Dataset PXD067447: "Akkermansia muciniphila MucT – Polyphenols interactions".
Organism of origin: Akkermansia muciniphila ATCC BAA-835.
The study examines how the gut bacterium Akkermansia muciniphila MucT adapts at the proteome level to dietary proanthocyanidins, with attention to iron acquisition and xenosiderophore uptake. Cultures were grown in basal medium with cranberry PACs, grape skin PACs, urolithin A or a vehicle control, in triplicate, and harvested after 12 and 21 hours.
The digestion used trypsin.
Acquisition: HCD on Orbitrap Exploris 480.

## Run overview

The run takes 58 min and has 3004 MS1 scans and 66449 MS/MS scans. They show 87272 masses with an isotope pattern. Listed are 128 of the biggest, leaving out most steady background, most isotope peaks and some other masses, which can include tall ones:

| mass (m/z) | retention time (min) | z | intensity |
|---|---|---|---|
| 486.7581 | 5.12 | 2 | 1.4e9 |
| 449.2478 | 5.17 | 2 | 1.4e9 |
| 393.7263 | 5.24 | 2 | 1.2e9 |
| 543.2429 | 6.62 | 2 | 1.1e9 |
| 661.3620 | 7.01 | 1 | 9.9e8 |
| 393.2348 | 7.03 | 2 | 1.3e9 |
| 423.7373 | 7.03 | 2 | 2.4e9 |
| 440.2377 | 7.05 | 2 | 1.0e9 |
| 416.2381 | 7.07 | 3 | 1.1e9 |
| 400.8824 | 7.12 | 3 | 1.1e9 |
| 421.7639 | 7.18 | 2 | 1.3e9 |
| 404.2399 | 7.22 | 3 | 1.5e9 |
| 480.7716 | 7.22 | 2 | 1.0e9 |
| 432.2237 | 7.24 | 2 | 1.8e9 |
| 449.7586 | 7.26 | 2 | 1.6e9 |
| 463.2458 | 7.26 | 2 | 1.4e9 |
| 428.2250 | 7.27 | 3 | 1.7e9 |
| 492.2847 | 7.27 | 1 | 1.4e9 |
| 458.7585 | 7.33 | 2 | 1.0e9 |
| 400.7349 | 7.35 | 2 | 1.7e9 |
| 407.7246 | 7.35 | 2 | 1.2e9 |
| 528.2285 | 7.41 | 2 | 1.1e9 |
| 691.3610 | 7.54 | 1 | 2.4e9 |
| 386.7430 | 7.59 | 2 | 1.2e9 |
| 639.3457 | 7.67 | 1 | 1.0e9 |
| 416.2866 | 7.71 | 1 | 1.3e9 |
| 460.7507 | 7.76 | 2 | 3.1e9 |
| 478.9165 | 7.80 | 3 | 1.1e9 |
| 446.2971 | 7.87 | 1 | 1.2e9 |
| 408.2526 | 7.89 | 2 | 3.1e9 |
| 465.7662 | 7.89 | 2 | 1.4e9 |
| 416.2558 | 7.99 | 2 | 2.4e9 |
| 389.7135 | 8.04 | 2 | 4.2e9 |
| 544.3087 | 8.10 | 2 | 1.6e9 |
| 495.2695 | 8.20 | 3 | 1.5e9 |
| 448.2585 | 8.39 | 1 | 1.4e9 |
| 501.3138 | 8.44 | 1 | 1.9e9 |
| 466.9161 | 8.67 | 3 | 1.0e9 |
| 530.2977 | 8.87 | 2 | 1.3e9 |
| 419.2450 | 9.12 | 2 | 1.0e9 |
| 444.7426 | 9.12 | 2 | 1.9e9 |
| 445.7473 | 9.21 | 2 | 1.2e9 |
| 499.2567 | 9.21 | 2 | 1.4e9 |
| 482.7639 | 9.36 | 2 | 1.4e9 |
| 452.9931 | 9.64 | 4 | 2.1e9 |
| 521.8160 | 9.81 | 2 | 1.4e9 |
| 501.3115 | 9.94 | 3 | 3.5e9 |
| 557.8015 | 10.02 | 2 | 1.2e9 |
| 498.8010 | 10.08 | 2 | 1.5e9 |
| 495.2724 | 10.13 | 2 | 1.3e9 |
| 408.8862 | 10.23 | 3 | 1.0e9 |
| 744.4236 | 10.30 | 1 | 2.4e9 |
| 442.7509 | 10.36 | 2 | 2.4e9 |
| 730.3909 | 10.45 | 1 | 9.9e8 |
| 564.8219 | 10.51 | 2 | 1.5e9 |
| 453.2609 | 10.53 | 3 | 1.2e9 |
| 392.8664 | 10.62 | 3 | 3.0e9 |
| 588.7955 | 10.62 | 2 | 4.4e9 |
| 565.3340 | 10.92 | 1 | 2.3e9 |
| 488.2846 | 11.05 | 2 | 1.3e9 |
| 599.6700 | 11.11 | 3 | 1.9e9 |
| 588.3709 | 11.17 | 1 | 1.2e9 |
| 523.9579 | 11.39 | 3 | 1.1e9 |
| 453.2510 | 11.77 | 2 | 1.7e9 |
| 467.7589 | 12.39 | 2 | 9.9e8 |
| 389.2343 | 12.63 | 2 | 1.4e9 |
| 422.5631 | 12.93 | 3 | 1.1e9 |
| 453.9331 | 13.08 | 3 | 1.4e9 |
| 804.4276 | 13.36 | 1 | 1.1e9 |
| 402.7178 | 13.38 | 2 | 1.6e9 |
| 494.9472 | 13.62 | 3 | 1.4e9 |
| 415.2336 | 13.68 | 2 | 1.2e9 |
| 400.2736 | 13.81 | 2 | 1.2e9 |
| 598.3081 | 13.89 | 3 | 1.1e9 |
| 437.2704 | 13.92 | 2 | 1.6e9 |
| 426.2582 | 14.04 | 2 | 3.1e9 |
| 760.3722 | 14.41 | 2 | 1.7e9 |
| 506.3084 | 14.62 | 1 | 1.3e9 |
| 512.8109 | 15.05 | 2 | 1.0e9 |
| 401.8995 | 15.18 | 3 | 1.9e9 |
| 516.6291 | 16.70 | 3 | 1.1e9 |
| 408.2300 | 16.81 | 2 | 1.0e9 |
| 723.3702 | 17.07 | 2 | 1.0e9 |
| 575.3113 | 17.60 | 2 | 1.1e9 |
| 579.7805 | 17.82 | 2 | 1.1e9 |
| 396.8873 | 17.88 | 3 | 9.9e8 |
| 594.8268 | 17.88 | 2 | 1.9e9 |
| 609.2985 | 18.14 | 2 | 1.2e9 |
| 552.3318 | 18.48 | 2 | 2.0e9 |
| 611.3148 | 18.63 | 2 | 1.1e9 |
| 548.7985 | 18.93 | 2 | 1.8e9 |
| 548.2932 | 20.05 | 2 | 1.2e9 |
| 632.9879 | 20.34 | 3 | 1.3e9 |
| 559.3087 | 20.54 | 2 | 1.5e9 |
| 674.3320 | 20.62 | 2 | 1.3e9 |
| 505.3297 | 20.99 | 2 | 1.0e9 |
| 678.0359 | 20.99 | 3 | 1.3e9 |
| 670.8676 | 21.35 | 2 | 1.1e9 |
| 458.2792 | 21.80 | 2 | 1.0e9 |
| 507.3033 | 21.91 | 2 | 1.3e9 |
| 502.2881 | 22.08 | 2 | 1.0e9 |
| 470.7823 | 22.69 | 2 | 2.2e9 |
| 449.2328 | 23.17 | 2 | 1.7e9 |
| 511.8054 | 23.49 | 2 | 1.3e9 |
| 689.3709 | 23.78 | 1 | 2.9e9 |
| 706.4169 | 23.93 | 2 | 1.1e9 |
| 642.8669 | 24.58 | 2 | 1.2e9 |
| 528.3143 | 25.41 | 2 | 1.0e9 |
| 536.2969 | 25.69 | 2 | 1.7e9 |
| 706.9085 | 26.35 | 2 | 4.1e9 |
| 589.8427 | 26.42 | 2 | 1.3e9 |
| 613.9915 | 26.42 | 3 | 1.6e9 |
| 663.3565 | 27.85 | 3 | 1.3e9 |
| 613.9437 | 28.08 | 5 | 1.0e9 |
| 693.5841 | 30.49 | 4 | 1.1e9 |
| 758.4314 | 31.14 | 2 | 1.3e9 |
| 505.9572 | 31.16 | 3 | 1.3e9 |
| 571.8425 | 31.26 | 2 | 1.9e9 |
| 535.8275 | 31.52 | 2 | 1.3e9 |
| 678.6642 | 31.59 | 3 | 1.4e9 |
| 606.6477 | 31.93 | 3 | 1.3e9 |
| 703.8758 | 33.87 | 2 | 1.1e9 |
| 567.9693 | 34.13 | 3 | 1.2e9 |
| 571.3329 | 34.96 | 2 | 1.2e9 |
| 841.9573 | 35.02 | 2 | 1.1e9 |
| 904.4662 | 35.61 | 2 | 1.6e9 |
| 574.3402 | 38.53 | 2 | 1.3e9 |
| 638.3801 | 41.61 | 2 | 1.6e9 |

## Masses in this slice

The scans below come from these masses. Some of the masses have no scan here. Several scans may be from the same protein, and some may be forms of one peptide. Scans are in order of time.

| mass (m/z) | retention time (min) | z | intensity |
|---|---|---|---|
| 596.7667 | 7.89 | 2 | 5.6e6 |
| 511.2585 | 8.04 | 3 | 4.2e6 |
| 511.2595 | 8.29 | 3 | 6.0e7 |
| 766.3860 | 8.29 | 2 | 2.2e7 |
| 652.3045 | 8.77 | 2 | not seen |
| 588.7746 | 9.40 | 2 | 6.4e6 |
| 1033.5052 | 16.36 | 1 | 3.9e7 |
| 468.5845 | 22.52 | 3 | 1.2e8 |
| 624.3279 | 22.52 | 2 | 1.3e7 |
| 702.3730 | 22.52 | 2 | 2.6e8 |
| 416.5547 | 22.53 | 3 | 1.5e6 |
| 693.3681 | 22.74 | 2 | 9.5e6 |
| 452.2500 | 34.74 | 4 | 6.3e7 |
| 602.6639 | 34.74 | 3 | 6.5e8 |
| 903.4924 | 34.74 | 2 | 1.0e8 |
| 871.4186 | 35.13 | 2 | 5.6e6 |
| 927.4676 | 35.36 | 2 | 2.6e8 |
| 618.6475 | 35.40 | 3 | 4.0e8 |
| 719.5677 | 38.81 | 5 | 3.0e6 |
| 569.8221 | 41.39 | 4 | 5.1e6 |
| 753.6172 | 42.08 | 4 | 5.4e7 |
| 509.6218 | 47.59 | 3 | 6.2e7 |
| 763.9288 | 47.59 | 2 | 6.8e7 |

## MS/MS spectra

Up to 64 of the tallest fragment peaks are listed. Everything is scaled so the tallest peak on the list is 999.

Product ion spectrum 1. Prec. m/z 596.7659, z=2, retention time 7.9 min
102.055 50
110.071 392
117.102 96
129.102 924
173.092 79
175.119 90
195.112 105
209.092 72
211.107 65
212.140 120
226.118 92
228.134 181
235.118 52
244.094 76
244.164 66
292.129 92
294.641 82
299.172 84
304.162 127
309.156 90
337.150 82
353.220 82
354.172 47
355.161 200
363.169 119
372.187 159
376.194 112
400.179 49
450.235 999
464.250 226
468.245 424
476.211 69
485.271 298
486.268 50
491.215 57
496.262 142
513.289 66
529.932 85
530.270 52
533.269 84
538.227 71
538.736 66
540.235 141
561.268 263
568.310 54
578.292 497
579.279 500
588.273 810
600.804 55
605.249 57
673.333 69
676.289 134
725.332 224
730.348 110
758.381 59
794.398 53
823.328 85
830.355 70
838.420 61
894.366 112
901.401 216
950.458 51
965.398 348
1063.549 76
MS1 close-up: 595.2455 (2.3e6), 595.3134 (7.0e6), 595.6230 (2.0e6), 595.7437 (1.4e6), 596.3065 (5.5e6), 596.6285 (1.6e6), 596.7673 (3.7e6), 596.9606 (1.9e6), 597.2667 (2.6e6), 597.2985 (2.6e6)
Peaks accounted for: y1+ 175.119, y2+ 304.162, y4+ 476.211, y5+ 605.249, y6+ 676.289, y7+ 823.328, y8+ 894.366, y9+ 965.398, b2+ 228.134, b3+ 299.172, y9-CH4SO+ 901.401, y10-H2O++ 538.227, b2-NH3+ 211.107, imm E 102.055
What it could be: {"VQAAM[Oxidation]AEGDER": "99%"}

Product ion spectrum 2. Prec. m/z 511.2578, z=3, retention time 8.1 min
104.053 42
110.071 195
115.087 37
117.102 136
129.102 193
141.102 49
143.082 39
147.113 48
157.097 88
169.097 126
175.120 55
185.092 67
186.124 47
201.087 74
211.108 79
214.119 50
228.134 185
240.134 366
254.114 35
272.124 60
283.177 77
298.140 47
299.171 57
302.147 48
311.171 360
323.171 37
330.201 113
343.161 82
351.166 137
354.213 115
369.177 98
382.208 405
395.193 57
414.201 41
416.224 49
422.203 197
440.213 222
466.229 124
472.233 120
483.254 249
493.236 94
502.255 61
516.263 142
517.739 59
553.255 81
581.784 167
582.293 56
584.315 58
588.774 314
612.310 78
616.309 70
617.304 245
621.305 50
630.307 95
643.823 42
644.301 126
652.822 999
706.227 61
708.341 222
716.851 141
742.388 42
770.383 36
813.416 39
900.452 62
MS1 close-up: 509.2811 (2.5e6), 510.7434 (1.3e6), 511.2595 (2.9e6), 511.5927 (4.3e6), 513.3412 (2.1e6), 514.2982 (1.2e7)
Peaks accounted for: y1+ 147.113, y5++ 330.201, y7++ 416.224, y9++ 516.263, y10++ 581.784, y11++ 617.304, y12++ 652.822, y13++ 716.851, b2+ 228.134, b3+ 299.171, y1-H2O+ 129.102, y8-NH3++ 472.233, y13-NH3++ 708.341, b2-NH3+ 211.108, imm M 104.053
What it could be: {"VQAAMAEGDERARK": "99%"}

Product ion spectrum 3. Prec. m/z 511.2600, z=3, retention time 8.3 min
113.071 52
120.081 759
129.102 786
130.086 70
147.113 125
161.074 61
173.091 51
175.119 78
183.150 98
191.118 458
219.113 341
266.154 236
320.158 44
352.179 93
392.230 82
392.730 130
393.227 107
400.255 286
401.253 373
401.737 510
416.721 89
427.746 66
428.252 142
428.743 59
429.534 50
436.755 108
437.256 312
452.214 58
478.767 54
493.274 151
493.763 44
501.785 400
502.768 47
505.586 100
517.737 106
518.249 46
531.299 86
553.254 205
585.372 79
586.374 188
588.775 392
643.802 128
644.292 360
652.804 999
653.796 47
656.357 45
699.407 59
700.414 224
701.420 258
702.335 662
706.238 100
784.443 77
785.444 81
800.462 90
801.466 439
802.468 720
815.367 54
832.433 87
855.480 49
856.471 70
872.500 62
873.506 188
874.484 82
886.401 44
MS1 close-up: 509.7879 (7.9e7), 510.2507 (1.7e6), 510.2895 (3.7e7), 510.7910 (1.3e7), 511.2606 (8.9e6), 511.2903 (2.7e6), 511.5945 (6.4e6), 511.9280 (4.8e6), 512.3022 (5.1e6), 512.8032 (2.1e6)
Peaks accounted for: y1+ 175.119, y4+ 531.299, y4++ 266.154, y6++ 352.179, y8++ 452.214, y9++ 517.737, y10++ 553.254, y11++ 588.775, y12++ 652.804, y13++ 702.335, y7-NH3+ 815.367, y8-NH3+ 886.401, y12-NH3++ 644.292, p-NH3+++ 505.586
What it could be: {"KVQAAMAEGDERAR": "99%"}
Likely also present: FATNGKPGVK (2+, m/z 509.79): y1+ 147.113, b2+ 219.113, b3+ 320.158, y4+ 400.255, y6+ 585.372, y8+ 800.462

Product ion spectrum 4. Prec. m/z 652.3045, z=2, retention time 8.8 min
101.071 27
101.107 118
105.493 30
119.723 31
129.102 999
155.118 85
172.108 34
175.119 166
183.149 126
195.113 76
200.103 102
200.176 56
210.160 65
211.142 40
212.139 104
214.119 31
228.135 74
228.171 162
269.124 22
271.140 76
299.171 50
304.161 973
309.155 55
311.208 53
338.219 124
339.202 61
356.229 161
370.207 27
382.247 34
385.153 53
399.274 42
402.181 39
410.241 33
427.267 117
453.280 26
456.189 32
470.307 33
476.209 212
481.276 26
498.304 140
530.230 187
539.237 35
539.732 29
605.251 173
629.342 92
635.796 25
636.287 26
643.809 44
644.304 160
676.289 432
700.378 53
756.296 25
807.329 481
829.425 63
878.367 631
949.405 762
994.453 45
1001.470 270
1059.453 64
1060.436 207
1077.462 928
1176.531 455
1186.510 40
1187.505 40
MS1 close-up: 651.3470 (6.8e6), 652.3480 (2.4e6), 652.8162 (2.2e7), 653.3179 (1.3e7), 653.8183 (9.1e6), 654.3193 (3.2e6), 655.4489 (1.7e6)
Peaks accounted for: no ion series assigned
What it could be: no peptide assigned

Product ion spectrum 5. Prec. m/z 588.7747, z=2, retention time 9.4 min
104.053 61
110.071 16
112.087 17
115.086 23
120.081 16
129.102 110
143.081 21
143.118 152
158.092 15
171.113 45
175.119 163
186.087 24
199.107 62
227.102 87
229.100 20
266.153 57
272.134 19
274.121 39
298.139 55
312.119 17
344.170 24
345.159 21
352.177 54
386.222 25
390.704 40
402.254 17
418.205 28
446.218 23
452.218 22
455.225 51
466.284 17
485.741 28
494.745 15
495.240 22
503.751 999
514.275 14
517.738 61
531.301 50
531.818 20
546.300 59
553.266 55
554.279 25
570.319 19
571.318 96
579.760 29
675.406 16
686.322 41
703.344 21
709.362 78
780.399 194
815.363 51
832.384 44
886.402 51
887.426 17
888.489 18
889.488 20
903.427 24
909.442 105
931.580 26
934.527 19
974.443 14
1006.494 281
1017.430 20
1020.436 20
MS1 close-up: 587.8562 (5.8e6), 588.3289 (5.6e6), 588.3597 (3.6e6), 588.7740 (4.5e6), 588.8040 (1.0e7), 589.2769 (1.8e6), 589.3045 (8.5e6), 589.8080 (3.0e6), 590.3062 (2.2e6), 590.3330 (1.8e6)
Relative to scan 3, this peptide measures about 355.22 Da lighter. Recurring here: that scan's y1+, y4+, y6++, y8++ and y9++.
Peaks accounted for: y1+ 175.119, y3+ 402.254, y4+ 531.301, y6+ 703.344, y6++ 352.177, y7+ 832.384, y8+ 903.427, y8++ 452.218, y9++ 517.738, b2+ 143.081, b3+ 274.121, b4+ 345.159, y1-NH3+ 158.092, y4-NH3+ 514.275, y6-NH3+ 686.322, y7-NH3+ 815.363, y8-NH3+ 886.402, y9-NH3+ 1017.430, a2+ 115.086, imm M 104.053, imm R-NH3 112.087
What it could be: {"AAMAEGDERAR": "99%"}

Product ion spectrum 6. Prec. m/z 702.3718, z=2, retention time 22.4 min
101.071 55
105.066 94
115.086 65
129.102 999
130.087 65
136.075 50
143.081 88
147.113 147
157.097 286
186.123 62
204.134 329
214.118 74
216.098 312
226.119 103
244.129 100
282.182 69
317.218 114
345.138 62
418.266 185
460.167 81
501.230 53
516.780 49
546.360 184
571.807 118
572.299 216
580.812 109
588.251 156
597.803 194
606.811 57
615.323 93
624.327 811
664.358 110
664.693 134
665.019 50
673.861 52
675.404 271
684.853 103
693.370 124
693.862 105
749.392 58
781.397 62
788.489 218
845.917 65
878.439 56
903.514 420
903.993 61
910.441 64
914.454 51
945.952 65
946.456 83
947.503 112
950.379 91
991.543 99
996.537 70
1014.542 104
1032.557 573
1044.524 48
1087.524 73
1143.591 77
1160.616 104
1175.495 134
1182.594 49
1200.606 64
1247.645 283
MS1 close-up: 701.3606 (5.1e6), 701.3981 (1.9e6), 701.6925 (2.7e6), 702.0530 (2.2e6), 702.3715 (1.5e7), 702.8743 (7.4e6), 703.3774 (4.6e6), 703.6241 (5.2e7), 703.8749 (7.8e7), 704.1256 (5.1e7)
Peaks accounted for: y1+ 147.113, y2+ 204.134, y3+ 317.218, y4+ 418.266, y5+ 546.360, y6+ 675.404, y7+ 788.489, y8+ 903.514, y9+ 1032.557, y9++ 516.780, y10+ 1160.616, y10++ 580.812, y11+ 1247.645, y11++ 624.327, y12++ 673.861, b2+ 157.097, b3+ 244.129, b5+ 501.230, b10+ 1087.524, b11+ 1200.606, y1-NH3+ 130.087, y2-H2O+ 186.123, y9-H2O+ 1014.542, y10-NH3+ 1143.591, y10-H2O++ 571.807, y10-NH3++ 572.299, y11-H2O++ 615.323, b3-H2O+ 226.119, b11-H2O+ 1182.594, a2+ 129.102, p-H2O++ 693.370, p-NH3++ 693.862, internal SQ 216.098, internal SQE 345.138, internal SQED 460.167, imm Q 101.071
What it could be: {"GVSQEDIEKTLGK": "99%"}

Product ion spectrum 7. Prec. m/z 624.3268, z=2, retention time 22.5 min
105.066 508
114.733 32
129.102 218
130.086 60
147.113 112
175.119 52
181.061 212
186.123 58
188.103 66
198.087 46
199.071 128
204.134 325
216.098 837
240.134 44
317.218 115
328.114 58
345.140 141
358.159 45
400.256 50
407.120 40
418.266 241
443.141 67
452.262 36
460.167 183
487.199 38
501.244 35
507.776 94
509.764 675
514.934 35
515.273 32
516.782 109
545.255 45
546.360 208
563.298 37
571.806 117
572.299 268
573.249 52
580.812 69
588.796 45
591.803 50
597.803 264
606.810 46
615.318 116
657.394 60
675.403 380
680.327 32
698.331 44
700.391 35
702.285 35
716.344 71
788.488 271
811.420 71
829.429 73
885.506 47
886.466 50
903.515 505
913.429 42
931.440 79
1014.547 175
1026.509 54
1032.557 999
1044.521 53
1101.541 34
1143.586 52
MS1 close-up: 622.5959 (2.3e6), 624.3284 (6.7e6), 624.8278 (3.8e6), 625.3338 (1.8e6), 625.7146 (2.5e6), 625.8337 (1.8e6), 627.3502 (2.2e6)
Relative to scan 6, this peptide measures about 156.09 Da lighter. The two peak together, so the shorter may have broken off the longer in the ion source. Recurring here: that scan's y4+, y5+, y6+, y7+, y8+, y9+, y9++ and y10++. Shifted by that mass: scan 6's b5+ to 345.140 (b3+ here), b10+ to 931.440 (b8+ here), b11+ to 1044.521 (b9+ here).
Peaks accounted for: y1+ 147.113, y2+ 204.134, y3+ 317.218, y4+ 418.266, y5+ 546.360, y6+ 675.403, y7+ 788.488, y8+ 903.515, y8++ 452.262, y9+ 1032.557, y9++ 516.782, y10++ 580.812, b2+ 216.098, b3+ 345.140, b4+ 460.167, b5+ 573.249, b8+ 931.440, b9+ 1044.521, b10+ 1101.541, y1-H2O+ 129.102, y1-NH3+ 130.086, y2-H2O+ 186.123, y4-H2O+ 400.256, y6-H2O+ 657.394, y8-H2O+ 885.506, y9-H2O+ 1014.547, y9-H2O++ 507.776, y10-NH3+ 1143.586, y10-H2O++ 571.806, y10-NH3++ 572.299, b2-H2O+ 198.087, b2-NH3+ 199.071, b3-NH3+ 328.114, b4-NH3+ 443.141, b8-H2O+ 913.429, b9-H2O+ 1026.509, a2+ 188.103, a5+ 545.255, p-H2O++ 615.318, internal EDI 358.159
What it could be: {"SQEDIEKTLGK": "99%"}

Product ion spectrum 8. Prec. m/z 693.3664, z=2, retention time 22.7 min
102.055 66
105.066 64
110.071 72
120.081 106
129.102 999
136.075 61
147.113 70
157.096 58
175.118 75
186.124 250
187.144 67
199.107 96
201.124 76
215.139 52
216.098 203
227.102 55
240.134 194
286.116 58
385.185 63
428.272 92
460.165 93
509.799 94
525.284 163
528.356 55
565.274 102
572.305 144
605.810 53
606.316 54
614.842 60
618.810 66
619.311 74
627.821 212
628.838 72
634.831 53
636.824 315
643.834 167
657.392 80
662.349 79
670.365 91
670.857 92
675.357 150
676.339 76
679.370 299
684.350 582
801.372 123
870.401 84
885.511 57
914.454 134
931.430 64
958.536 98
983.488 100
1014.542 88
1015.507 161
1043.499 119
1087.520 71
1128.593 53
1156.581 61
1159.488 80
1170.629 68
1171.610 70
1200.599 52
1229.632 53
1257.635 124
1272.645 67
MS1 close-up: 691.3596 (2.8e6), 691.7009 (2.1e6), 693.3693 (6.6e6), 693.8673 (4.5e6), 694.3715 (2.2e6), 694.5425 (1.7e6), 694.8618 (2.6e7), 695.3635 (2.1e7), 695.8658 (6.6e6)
Peaks accounted for: no ion series assigned
What it could be: unidentified

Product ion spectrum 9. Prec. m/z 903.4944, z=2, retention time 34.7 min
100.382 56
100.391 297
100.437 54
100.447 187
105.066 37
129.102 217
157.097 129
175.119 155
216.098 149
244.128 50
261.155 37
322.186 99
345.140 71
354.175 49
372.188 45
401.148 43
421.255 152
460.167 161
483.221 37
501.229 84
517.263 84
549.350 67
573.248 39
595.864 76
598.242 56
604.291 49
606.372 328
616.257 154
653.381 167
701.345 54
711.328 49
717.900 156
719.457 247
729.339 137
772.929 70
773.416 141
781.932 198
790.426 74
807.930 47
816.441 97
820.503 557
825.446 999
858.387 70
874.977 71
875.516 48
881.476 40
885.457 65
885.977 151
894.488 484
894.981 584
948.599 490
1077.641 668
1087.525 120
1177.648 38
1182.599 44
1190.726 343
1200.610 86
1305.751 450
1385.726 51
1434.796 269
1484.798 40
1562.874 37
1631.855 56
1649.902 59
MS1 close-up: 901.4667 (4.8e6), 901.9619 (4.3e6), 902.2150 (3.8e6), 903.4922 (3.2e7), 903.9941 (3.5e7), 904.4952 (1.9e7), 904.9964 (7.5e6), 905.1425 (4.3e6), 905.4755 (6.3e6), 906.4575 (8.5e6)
Relative to scan 6, the neutral mass is about 402.25 Da heavier. Recurring here: scan 6's b2+, b3+, b5+, b10+ and b11+. Shifted by that mass: scan 6's y1+ to 549.350 (y4+ here), y2+ to 606.372 (y5+ here), y3+ to 719.457 (y6+ here), y4+ to 820.503 (y7+ here), y5+ to 948.599 (y8+ here).
Peaks accounted for: y1+ 175.119, y2+ 322.186, y3+ 421.255, y4+ 549.350, y5+ 606.372, y6+ 719.457, y7+ 820.503, y8+ 948.599, y9+ 1077.641, y10+ 1190.726, y10++ 595.864, y11+ 1305.751, y11++ 653.381, y12+ 1434.796, y12++ 717.900, y13++ 781.932, y14+ 1649.902, y14++ 825.446, y15++ 874.977, b2+ 157.097, b3+ 244.128, b4+ 372.188, b5+ 501.229, b6+ 616.257, b7+ 729.339, b8+ 858.387, b10+ 1087.525, b11+ 1200.610, b13+ 1385.726, b14+ 1484.798, b15+ 1631.855, b15++ 816.441, y13-H2O++ 772.929, y13-NH3++ 773.416, b4-H2O+ 354.175, b5-H2O+ 483.221, b6-H2O+ 598.242, b7-H2O+ 711.328, b11-H2O+ 1182.599, b15-NH3++ 807.930, a2+ 129.102, a7+ 701.345, p-H2O++ 894.488, p-NH3++ 894.981, internal SQ 216.098, internal SQE 345.140, internal SQED 460.167
What it could be: {"GVSQEDIEKTLGKVFR": "99%"}

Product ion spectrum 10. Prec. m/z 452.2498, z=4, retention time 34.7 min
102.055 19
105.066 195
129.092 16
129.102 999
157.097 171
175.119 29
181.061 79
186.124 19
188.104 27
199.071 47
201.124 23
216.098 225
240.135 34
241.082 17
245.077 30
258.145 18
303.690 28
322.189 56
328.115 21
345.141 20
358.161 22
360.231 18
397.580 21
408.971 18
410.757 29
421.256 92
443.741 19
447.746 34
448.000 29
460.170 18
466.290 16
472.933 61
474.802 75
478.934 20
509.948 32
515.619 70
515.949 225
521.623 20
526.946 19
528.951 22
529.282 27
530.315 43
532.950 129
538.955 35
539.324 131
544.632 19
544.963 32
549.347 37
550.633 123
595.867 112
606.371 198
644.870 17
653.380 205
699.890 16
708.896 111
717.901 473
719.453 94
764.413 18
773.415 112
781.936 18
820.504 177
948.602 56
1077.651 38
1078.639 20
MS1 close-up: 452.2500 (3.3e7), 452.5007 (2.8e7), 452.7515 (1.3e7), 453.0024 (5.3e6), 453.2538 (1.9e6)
The same neutral mass as scan 9, in a different charge state and at about the same time. Recurring here: that scan's y6+, y7+, y8+, y9+, y10++, y11++, y12++ and y13++.
Peaks accounted for: y1+ 175.119, y2+ 322.189, y3+ 421.256, y4+ 549.347, y5+ 606.371, y5++ 303.690, y6+ 719.453, y6++ 360.231, y7+ 820.504, y7++ 410.757, y8+ 948.602, y8++ 474.802, y9+ 1077.651, y9++ 539.324, y10++ 595.867, y10+++ 397.580, y11++ 653.380, y12++ 717.901, y12+++ 478.934, y13++ 781.936, y13+++ 521.623, y14+++ 550.633, b2+ 157.097, b15+++ 544.632, y8-NH3++ 466.290, y9-H2O++ 530.315, y11-NH3++ 644.870, y12-H2O++ 708.896, y13-NH3++ 773.415, a2+ 129.102, p-H2O++++ 447.746, internal GK 186.124, internal SQ-CO 188.104, internal SQ 216.098, internal EK-H2O 240.135, internal ED 245.077, internal EK 258.145, internal SQE 345.141, internal EDI 358.161, internal SQED 460.170, imm E 102.055, p-H2O++++ isotope 448.000, b15+++ isotope 544.963
What it could be: {"GVSQEDIEKTLGKVFR": "99%"}

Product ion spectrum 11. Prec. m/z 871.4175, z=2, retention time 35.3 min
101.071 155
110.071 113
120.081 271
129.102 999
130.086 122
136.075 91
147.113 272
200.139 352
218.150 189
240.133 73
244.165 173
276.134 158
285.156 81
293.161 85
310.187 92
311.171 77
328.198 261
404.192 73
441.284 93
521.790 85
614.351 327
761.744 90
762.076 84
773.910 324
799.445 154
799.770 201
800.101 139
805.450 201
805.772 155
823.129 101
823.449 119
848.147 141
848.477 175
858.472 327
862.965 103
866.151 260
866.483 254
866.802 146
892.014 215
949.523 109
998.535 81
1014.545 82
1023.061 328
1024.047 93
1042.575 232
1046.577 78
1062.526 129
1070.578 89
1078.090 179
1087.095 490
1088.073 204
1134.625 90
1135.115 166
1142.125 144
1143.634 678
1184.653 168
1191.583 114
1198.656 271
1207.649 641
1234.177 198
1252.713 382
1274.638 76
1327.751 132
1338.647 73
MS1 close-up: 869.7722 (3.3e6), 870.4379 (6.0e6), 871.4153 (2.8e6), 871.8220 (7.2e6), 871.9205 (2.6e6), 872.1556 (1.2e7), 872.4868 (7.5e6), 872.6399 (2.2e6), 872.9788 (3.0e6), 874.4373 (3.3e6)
Peaks accounted for: y1+ 147.113, y5+ 614.351, y7+ 858.472, y9+ 1062.526, y11+ 1338.647, b3+ 276.134, b4+ 404.192, y1-H2O+ 129.102, y1-NH3+ 130.086, y9-CH4SO+ 998.535, y11-CH4SO+ 1274.638, a2+ 101.071, imm F 120.081
What it could be: {"AGFQFEGM[Oxidation]PFPEQLK": "99%"}

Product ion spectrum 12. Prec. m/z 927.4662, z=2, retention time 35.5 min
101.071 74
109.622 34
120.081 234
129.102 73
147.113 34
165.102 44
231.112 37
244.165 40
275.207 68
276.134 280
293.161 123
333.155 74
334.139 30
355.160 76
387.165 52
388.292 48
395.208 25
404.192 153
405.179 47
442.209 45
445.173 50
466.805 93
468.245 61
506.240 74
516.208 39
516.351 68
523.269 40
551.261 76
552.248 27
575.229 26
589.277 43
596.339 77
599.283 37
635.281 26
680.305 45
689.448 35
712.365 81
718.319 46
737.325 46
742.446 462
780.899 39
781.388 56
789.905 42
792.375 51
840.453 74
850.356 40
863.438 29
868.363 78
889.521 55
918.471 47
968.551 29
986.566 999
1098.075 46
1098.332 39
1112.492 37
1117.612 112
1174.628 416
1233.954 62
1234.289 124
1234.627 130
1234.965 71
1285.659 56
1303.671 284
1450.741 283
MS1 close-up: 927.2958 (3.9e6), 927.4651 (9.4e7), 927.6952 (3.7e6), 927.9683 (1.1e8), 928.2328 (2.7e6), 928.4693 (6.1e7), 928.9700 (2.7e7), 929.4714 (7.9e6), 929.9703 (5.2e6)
Against scan 11, the neutral mass is about 112.10 Da heavier. Recurring here: scan 11's b3+, b4+ and y1+. Shifted by that mass: scan 11's y9+ to 1174.628 (y10+ here), y11+ to 1450.741 (y12+ here).
Peaks accounted for: y1+ 147.113, y2+ 275.207, y3+ 388.292, y4+ 516.351, y6+ 742.446, y7+ 889.521, y8+ 986.566, y9+ 1117.612, y10+ 1174.628, y11+ 1303.671, y12+ 1450.741, y13++ 789.905, y14++ 863.438, b3+ 276.134, b4+ 404.192, b5+ 551.261, b6+ 680.305, b7+ 737.325, b8+ 868.363, b10+ 1112.492, y1-H2O+ 129.102, y8-H2O+ 968.551, y11-H2O+ 1285.659, y13-H2O++ 780.899, y13-NH3++ 781.388, b4-NH3+ 387.165, b8-H2O+ 850.356, a2+ 101.071, a5+ 523.269, internal GFQ 333.155, internal FEG 334.139, internal PEQ 355.160, internal QFE 405.179, internal PEQL 468.245, internal FQFE 552.248, internal PEQLK 596.339, internal PFPEQ 599.283, internal PFPEQL 712.365, imm F 120.081
What it could be: {"AGFQFEGMPFPEQLKK": "99%"}

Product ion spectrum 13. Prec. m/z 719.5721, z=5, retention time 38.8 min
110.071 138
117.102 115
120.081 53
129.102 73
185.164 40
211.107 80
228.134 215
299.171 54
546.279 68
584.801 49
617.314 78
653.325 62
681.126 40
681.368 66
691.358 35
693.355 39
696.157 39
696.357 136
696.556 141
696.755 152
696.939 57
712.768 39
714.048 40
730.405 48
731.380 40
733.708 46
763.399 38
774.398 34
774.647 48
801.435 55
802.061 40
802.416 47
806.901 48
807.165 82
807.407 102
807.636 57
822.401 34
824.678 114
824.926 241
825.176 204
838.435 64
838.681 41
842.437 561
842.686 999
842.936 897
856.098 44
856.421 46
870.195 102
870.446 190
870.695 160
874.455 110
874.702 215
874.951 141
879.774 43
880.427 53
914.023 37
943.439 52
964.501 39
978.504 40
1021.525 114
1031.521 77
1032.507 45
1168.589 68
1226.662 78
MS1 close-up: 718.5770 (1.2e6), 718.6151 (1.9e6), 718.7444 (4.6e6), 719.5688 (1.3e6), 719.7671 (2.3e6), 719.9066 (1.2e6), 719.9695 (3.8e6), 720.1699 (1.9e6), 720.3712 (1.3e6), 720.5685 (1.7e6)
Peaks accounted for: y4+ 546.279, y5+ 617.314, y6+ 730.405, y7+ 801.435, y8+ 964.501, y9+ 1021.525, y10+ 1168.589, y10++ 584.801, y11++ 653.325, y13++ 731.380, y15++ 838.435, b2+ 228.134, b3+ 299.171, y18-NH3++ 1032.507, b2-NH3+ 211.107, imm H 110.071, imm F 120.081
What it could be: {"VQAAMAEGDERARKIYETIGVHFGYAIAHYAR": "90%"}

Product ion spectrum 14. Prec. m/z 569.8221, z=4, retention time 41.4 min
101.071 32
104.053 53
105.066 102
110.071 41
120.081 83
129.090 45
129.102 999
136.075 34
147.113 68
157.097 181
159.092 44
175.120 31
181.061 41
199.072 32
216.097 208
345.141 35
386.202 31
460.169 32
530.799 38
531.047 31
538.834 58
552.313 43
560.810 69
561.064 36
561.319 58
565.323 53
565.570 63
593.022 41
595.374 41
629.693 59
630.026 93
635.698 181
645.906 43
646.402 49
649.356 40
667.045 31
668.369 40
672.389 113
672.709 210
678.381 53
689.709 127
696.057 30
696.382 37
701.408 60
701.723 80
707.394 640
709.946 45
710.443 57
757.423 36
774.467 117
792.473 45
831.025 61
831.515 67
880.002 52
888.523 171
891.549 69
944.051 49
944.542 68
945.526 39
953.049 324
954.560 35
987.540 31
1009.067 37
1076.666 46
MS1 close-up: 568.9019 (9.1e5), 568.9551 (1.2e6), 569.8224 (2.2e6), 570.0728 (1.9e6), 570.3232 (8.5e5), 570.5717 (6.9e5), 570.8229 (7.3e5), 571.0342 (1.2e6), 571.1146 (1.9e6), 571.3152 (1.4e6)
Against scan 9, the neutral mass is about 470.29 Da heavier. Shared peaks include scan 9's b2+. Shifted by that mass, divided by the ion's charge: scan 9's y2+ to 792.473 (y6+ here), y3+ to 891.549 (y7+ here), y5+ to 1076.666 (y9+ here), y11++ to 888.523 (y15++ here), y12++ to 953.049 (y16++ here).
Peaks accounted for: y1+ 147.113, y6+ 792.473, y7+ 891.549, y9+ 1076.666, y9++ 538.834, y10++ 595.374, y11++ 645.906, y12++ 709.946, y13++ 774.467, y15++ 888.523, y16++ 953.049, y16+++ 635.698, y17+++ 678.381, y18+++ 707.394, y18++++ 530.799, b2+ 157.097, y15-NH3++ 880.002, y16-H2O++ 944.051, y16-NH3++ 944.542, a2+ 129.102, p-H2O++++ 565.323, p-NH3++++ 565.570, internal SQ 216.097, internal SQE 345.141, internal SQED 460.169, imm Q 101.071, imm F 120.081, y18++++ isotope 531.047, y11++ isotope 646.402, y12++ isotope 710.443
What it could be: {"GVSQEDIEKTLGKVFRTLQK": "99%"}

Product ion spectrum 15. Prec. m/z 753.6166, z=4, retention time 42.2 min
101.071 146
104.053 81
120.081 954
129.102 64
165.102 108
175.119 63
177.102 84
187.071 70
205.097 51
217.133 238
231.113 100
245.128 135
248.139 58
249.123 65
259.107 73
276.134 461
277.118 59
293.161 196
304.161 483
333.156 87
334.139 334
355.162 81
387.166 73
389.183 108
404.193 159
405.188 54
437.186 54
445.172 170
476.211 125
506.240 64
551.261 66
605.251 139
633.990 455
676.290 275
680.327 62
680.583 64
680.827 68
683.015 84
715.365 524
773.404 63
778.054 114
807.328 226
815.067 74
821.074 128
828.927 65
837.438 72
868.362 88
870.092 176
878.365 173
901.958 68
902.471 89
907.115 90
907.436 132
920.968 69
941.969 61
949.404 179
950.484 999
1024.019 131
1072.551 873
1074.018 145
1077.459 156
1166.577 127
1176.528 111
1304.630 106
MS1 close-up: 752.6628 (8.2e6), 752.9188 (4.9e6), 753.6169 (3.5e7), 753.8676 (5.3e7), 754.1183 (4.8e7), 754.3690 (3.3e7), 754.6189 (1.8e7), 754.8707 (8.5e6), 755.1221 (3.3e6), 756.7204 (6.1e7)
Compared with scan 12, the neutral mass is about 1157.52 Da heavier. Shared peaks include that scan's b3+, b4+, b5+ and b8+. Shifted by that mass: scan 12's y1+ to 1304.630 (y12+ here).
Peaks accounted for: y1+ 175.119, y2+ 304.161, y4+ 476.211, y5+ 605.251, y6+ 676.290, y7+ 807.328, y8+ 878.365, y9+ 949.404, y10+ 1077.459, y11+ 1176.528, y12+ 1304.630, y14++ 773.404, y15++ 837.438, y16++ 901.958, y17++ 950.484, y17+++ 633.990, y18++ 1024.019, y18+++ 683.015, y19++ 1072.551, y19+++ 715.365, y21++ 1166.577, y21+++ 778.054, y22+++ 821.074, y23+++ 870.092, b3+ 276.134, b4+ 404.193, b5+ 551.261, b8+ 868.362, y15-NH3++ 828.927, y17-NH3++ 941.969, b4-NH3+ 387.166, a2+ 101.071, a3+ 248.139, internal GF-CO 177.102, internal EG 187.071, internal GF 205.097, internal PF-CO 217.133, internal PF 245.128, internal FE-CO 249.123, internal FE-H2O 259.107, internal FE 277.118, internal GFQ 333.156, internal FEG 334.139, internal PEQ 355.162, imm M 104.053, imm F 120.081
What it could be: {"AGFQFEGMPFPEQLKKVQAAMAEGDER": "99%"}

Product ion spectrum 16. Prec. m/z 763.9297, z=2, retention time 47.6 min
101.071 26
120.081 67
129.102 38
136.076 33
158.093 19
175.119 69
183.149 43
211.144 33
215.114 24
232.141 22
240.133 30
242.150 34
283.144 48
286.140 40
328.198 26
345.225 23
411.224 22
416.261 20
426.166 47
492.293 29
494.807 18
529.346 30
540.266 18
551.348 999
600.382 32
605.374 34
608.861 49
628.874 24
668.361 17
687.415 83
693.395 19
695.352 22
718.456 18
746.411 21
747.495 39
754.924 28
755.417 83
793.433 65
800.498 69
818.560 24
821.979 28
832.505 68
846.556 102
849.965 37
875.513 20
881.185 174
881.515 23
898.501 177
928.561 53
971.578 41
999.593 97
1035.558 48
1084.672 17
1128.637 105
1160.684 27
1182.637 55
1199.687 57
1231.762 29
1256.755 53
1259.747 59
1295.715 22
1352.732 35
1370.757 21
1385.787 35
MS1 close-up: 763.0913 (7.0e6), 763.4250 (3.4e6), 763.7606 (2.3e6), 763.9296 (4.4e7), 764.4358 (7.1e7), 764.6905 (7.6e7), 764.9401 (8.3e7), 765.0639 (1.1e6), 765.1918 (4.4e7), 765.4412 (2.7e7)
Peaks accounted for: y1+ 175.119, y2+ 232.141, y3+ 345.225, y4+ 492.293, y5+ 605.374, y6+ 718.456, y7+ 832.505, y8++ 494.807, y9++ 551.348, y10++ 608.861, b3+ 426.166, b5+ 695.352, b8+ 1035.558, b9+ 1182.637, b10+ 1295.715, b11+ 1352.732, y1-NH3+ 158.093, y2-NH3+ 215.114, y3-NH3+ 328.198, y8-NH3+ 971.578, y9-NH3+ 1084.672, y10-NH3+ 1199.687, b11-NH3++ 668.361, a2+ 283.144, p-H2O++ 754.924, p-NH3++ 755.417, imm F 120.081, imm Y 136.076
What it could be: {"FYDIRNLLFLGR": "99%"}
Likely also present: GDIQPGIRLPLVPLAEEKEAQLSALLQR (4+, m/z 764.44): b3+ 286.140, y3+ 416.261, y4+ 529.346, y5+ 600.382, y6+ 687.415, y7+ 800.498, y8+ 928.561, y9+ 999.593, y10+ 1128.637, b11+ 1160.684, b12+ 1259.747

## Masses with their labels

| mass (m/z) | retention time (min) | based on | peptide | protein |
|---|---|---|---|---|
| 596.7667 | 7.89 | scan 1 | VQAAM[Oxidation]AEGDER | ROK family protein (B2UPF0) |
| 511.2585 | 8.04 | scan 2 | VQAAMAEGDERARK | ROK family protein (B2UPF0) |
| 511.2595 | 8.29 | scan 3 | KVQAAMAEGDERAR | ROK family protein (B2UPF0) |
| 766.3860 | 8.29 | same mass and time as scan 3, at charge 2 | KVQAAMAEGDERAR | ROK family protein (B2UPF0) |
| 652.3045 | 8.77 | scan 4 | unknown | - |
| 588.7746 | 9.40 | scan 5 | AAMAEGDERAR | ROK family protein (B2UPF0) |
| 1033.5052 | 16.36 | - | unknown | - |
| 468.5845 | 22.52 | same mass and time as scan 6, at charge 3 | GVSQEDIEKTLGK | ROK family protein (B2UPF0) |
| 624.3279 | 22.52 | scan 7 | SQEDIEKTLGK | ROK family protein (B2UPF0) |
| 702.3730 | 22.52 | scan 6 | GVSQEDIEKTLGK | ROK family protein (B2UPF0) |
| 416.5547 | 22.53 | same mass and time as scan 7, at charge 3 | SQEDIEKTLGK | ROK family protein (B2UPF0) |
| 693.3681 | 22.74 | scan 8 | unknown | - |
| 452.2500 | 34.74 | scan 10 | GVSQEDIEKTLGKVFR | ROK family protein (B2UPF0) |
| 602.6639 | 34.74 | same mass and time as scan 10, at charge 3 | GVSQEDIEKTLGKVFR | ROK family protein (B2UPF0) |
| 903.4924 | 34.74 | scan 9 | GVSQEDIEKTLGKVFR | ROK family protein (B2UPF0) |
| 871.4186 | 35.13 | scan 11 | AGFQFEGM[Oxidation]PFPEQLK | ROK family protein (B2UPF0) |
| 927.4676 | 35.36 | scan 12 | AGFQFEGMPFPEQLKK | ROK family protein (B2UPF0) |
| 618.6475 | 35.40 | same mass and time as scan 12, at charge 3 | AGFQFEGMPFPEQLKK | ROK family protein (B2UPF0) |
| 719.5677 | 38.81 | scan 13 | VQAAMAEGDERARKIYETIGVHFGYAIAHYAR | ROK family protein (B2UPF0) |
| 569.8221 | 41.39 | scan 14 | GVSQEDIEKTLGKVFRTLQK | ROK family protein (B2UPF0) |
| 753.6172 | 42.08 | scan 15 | AGFQFEGMPFPEQLKKVQAAMAEGDER | ROK family protein (B2UPF0) |
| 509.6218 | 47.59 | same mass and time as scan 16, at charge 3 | FYDIRNLLFLGR | ROK family protein (B2UPF0) |
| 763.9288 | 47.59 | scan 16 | FYDIRNLLFLGR | ROK family protein (B2UPF0) |

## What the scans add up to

- Scans 1, 2, 3, 5, 6, 7, 9, 10, 11, 12, 13, 14, 15 and 16: 13 peptides of ROK family protein (Amuc_0590, B2UPF0). These scans cover residues 234-253 and 349-408 of its 460 residues.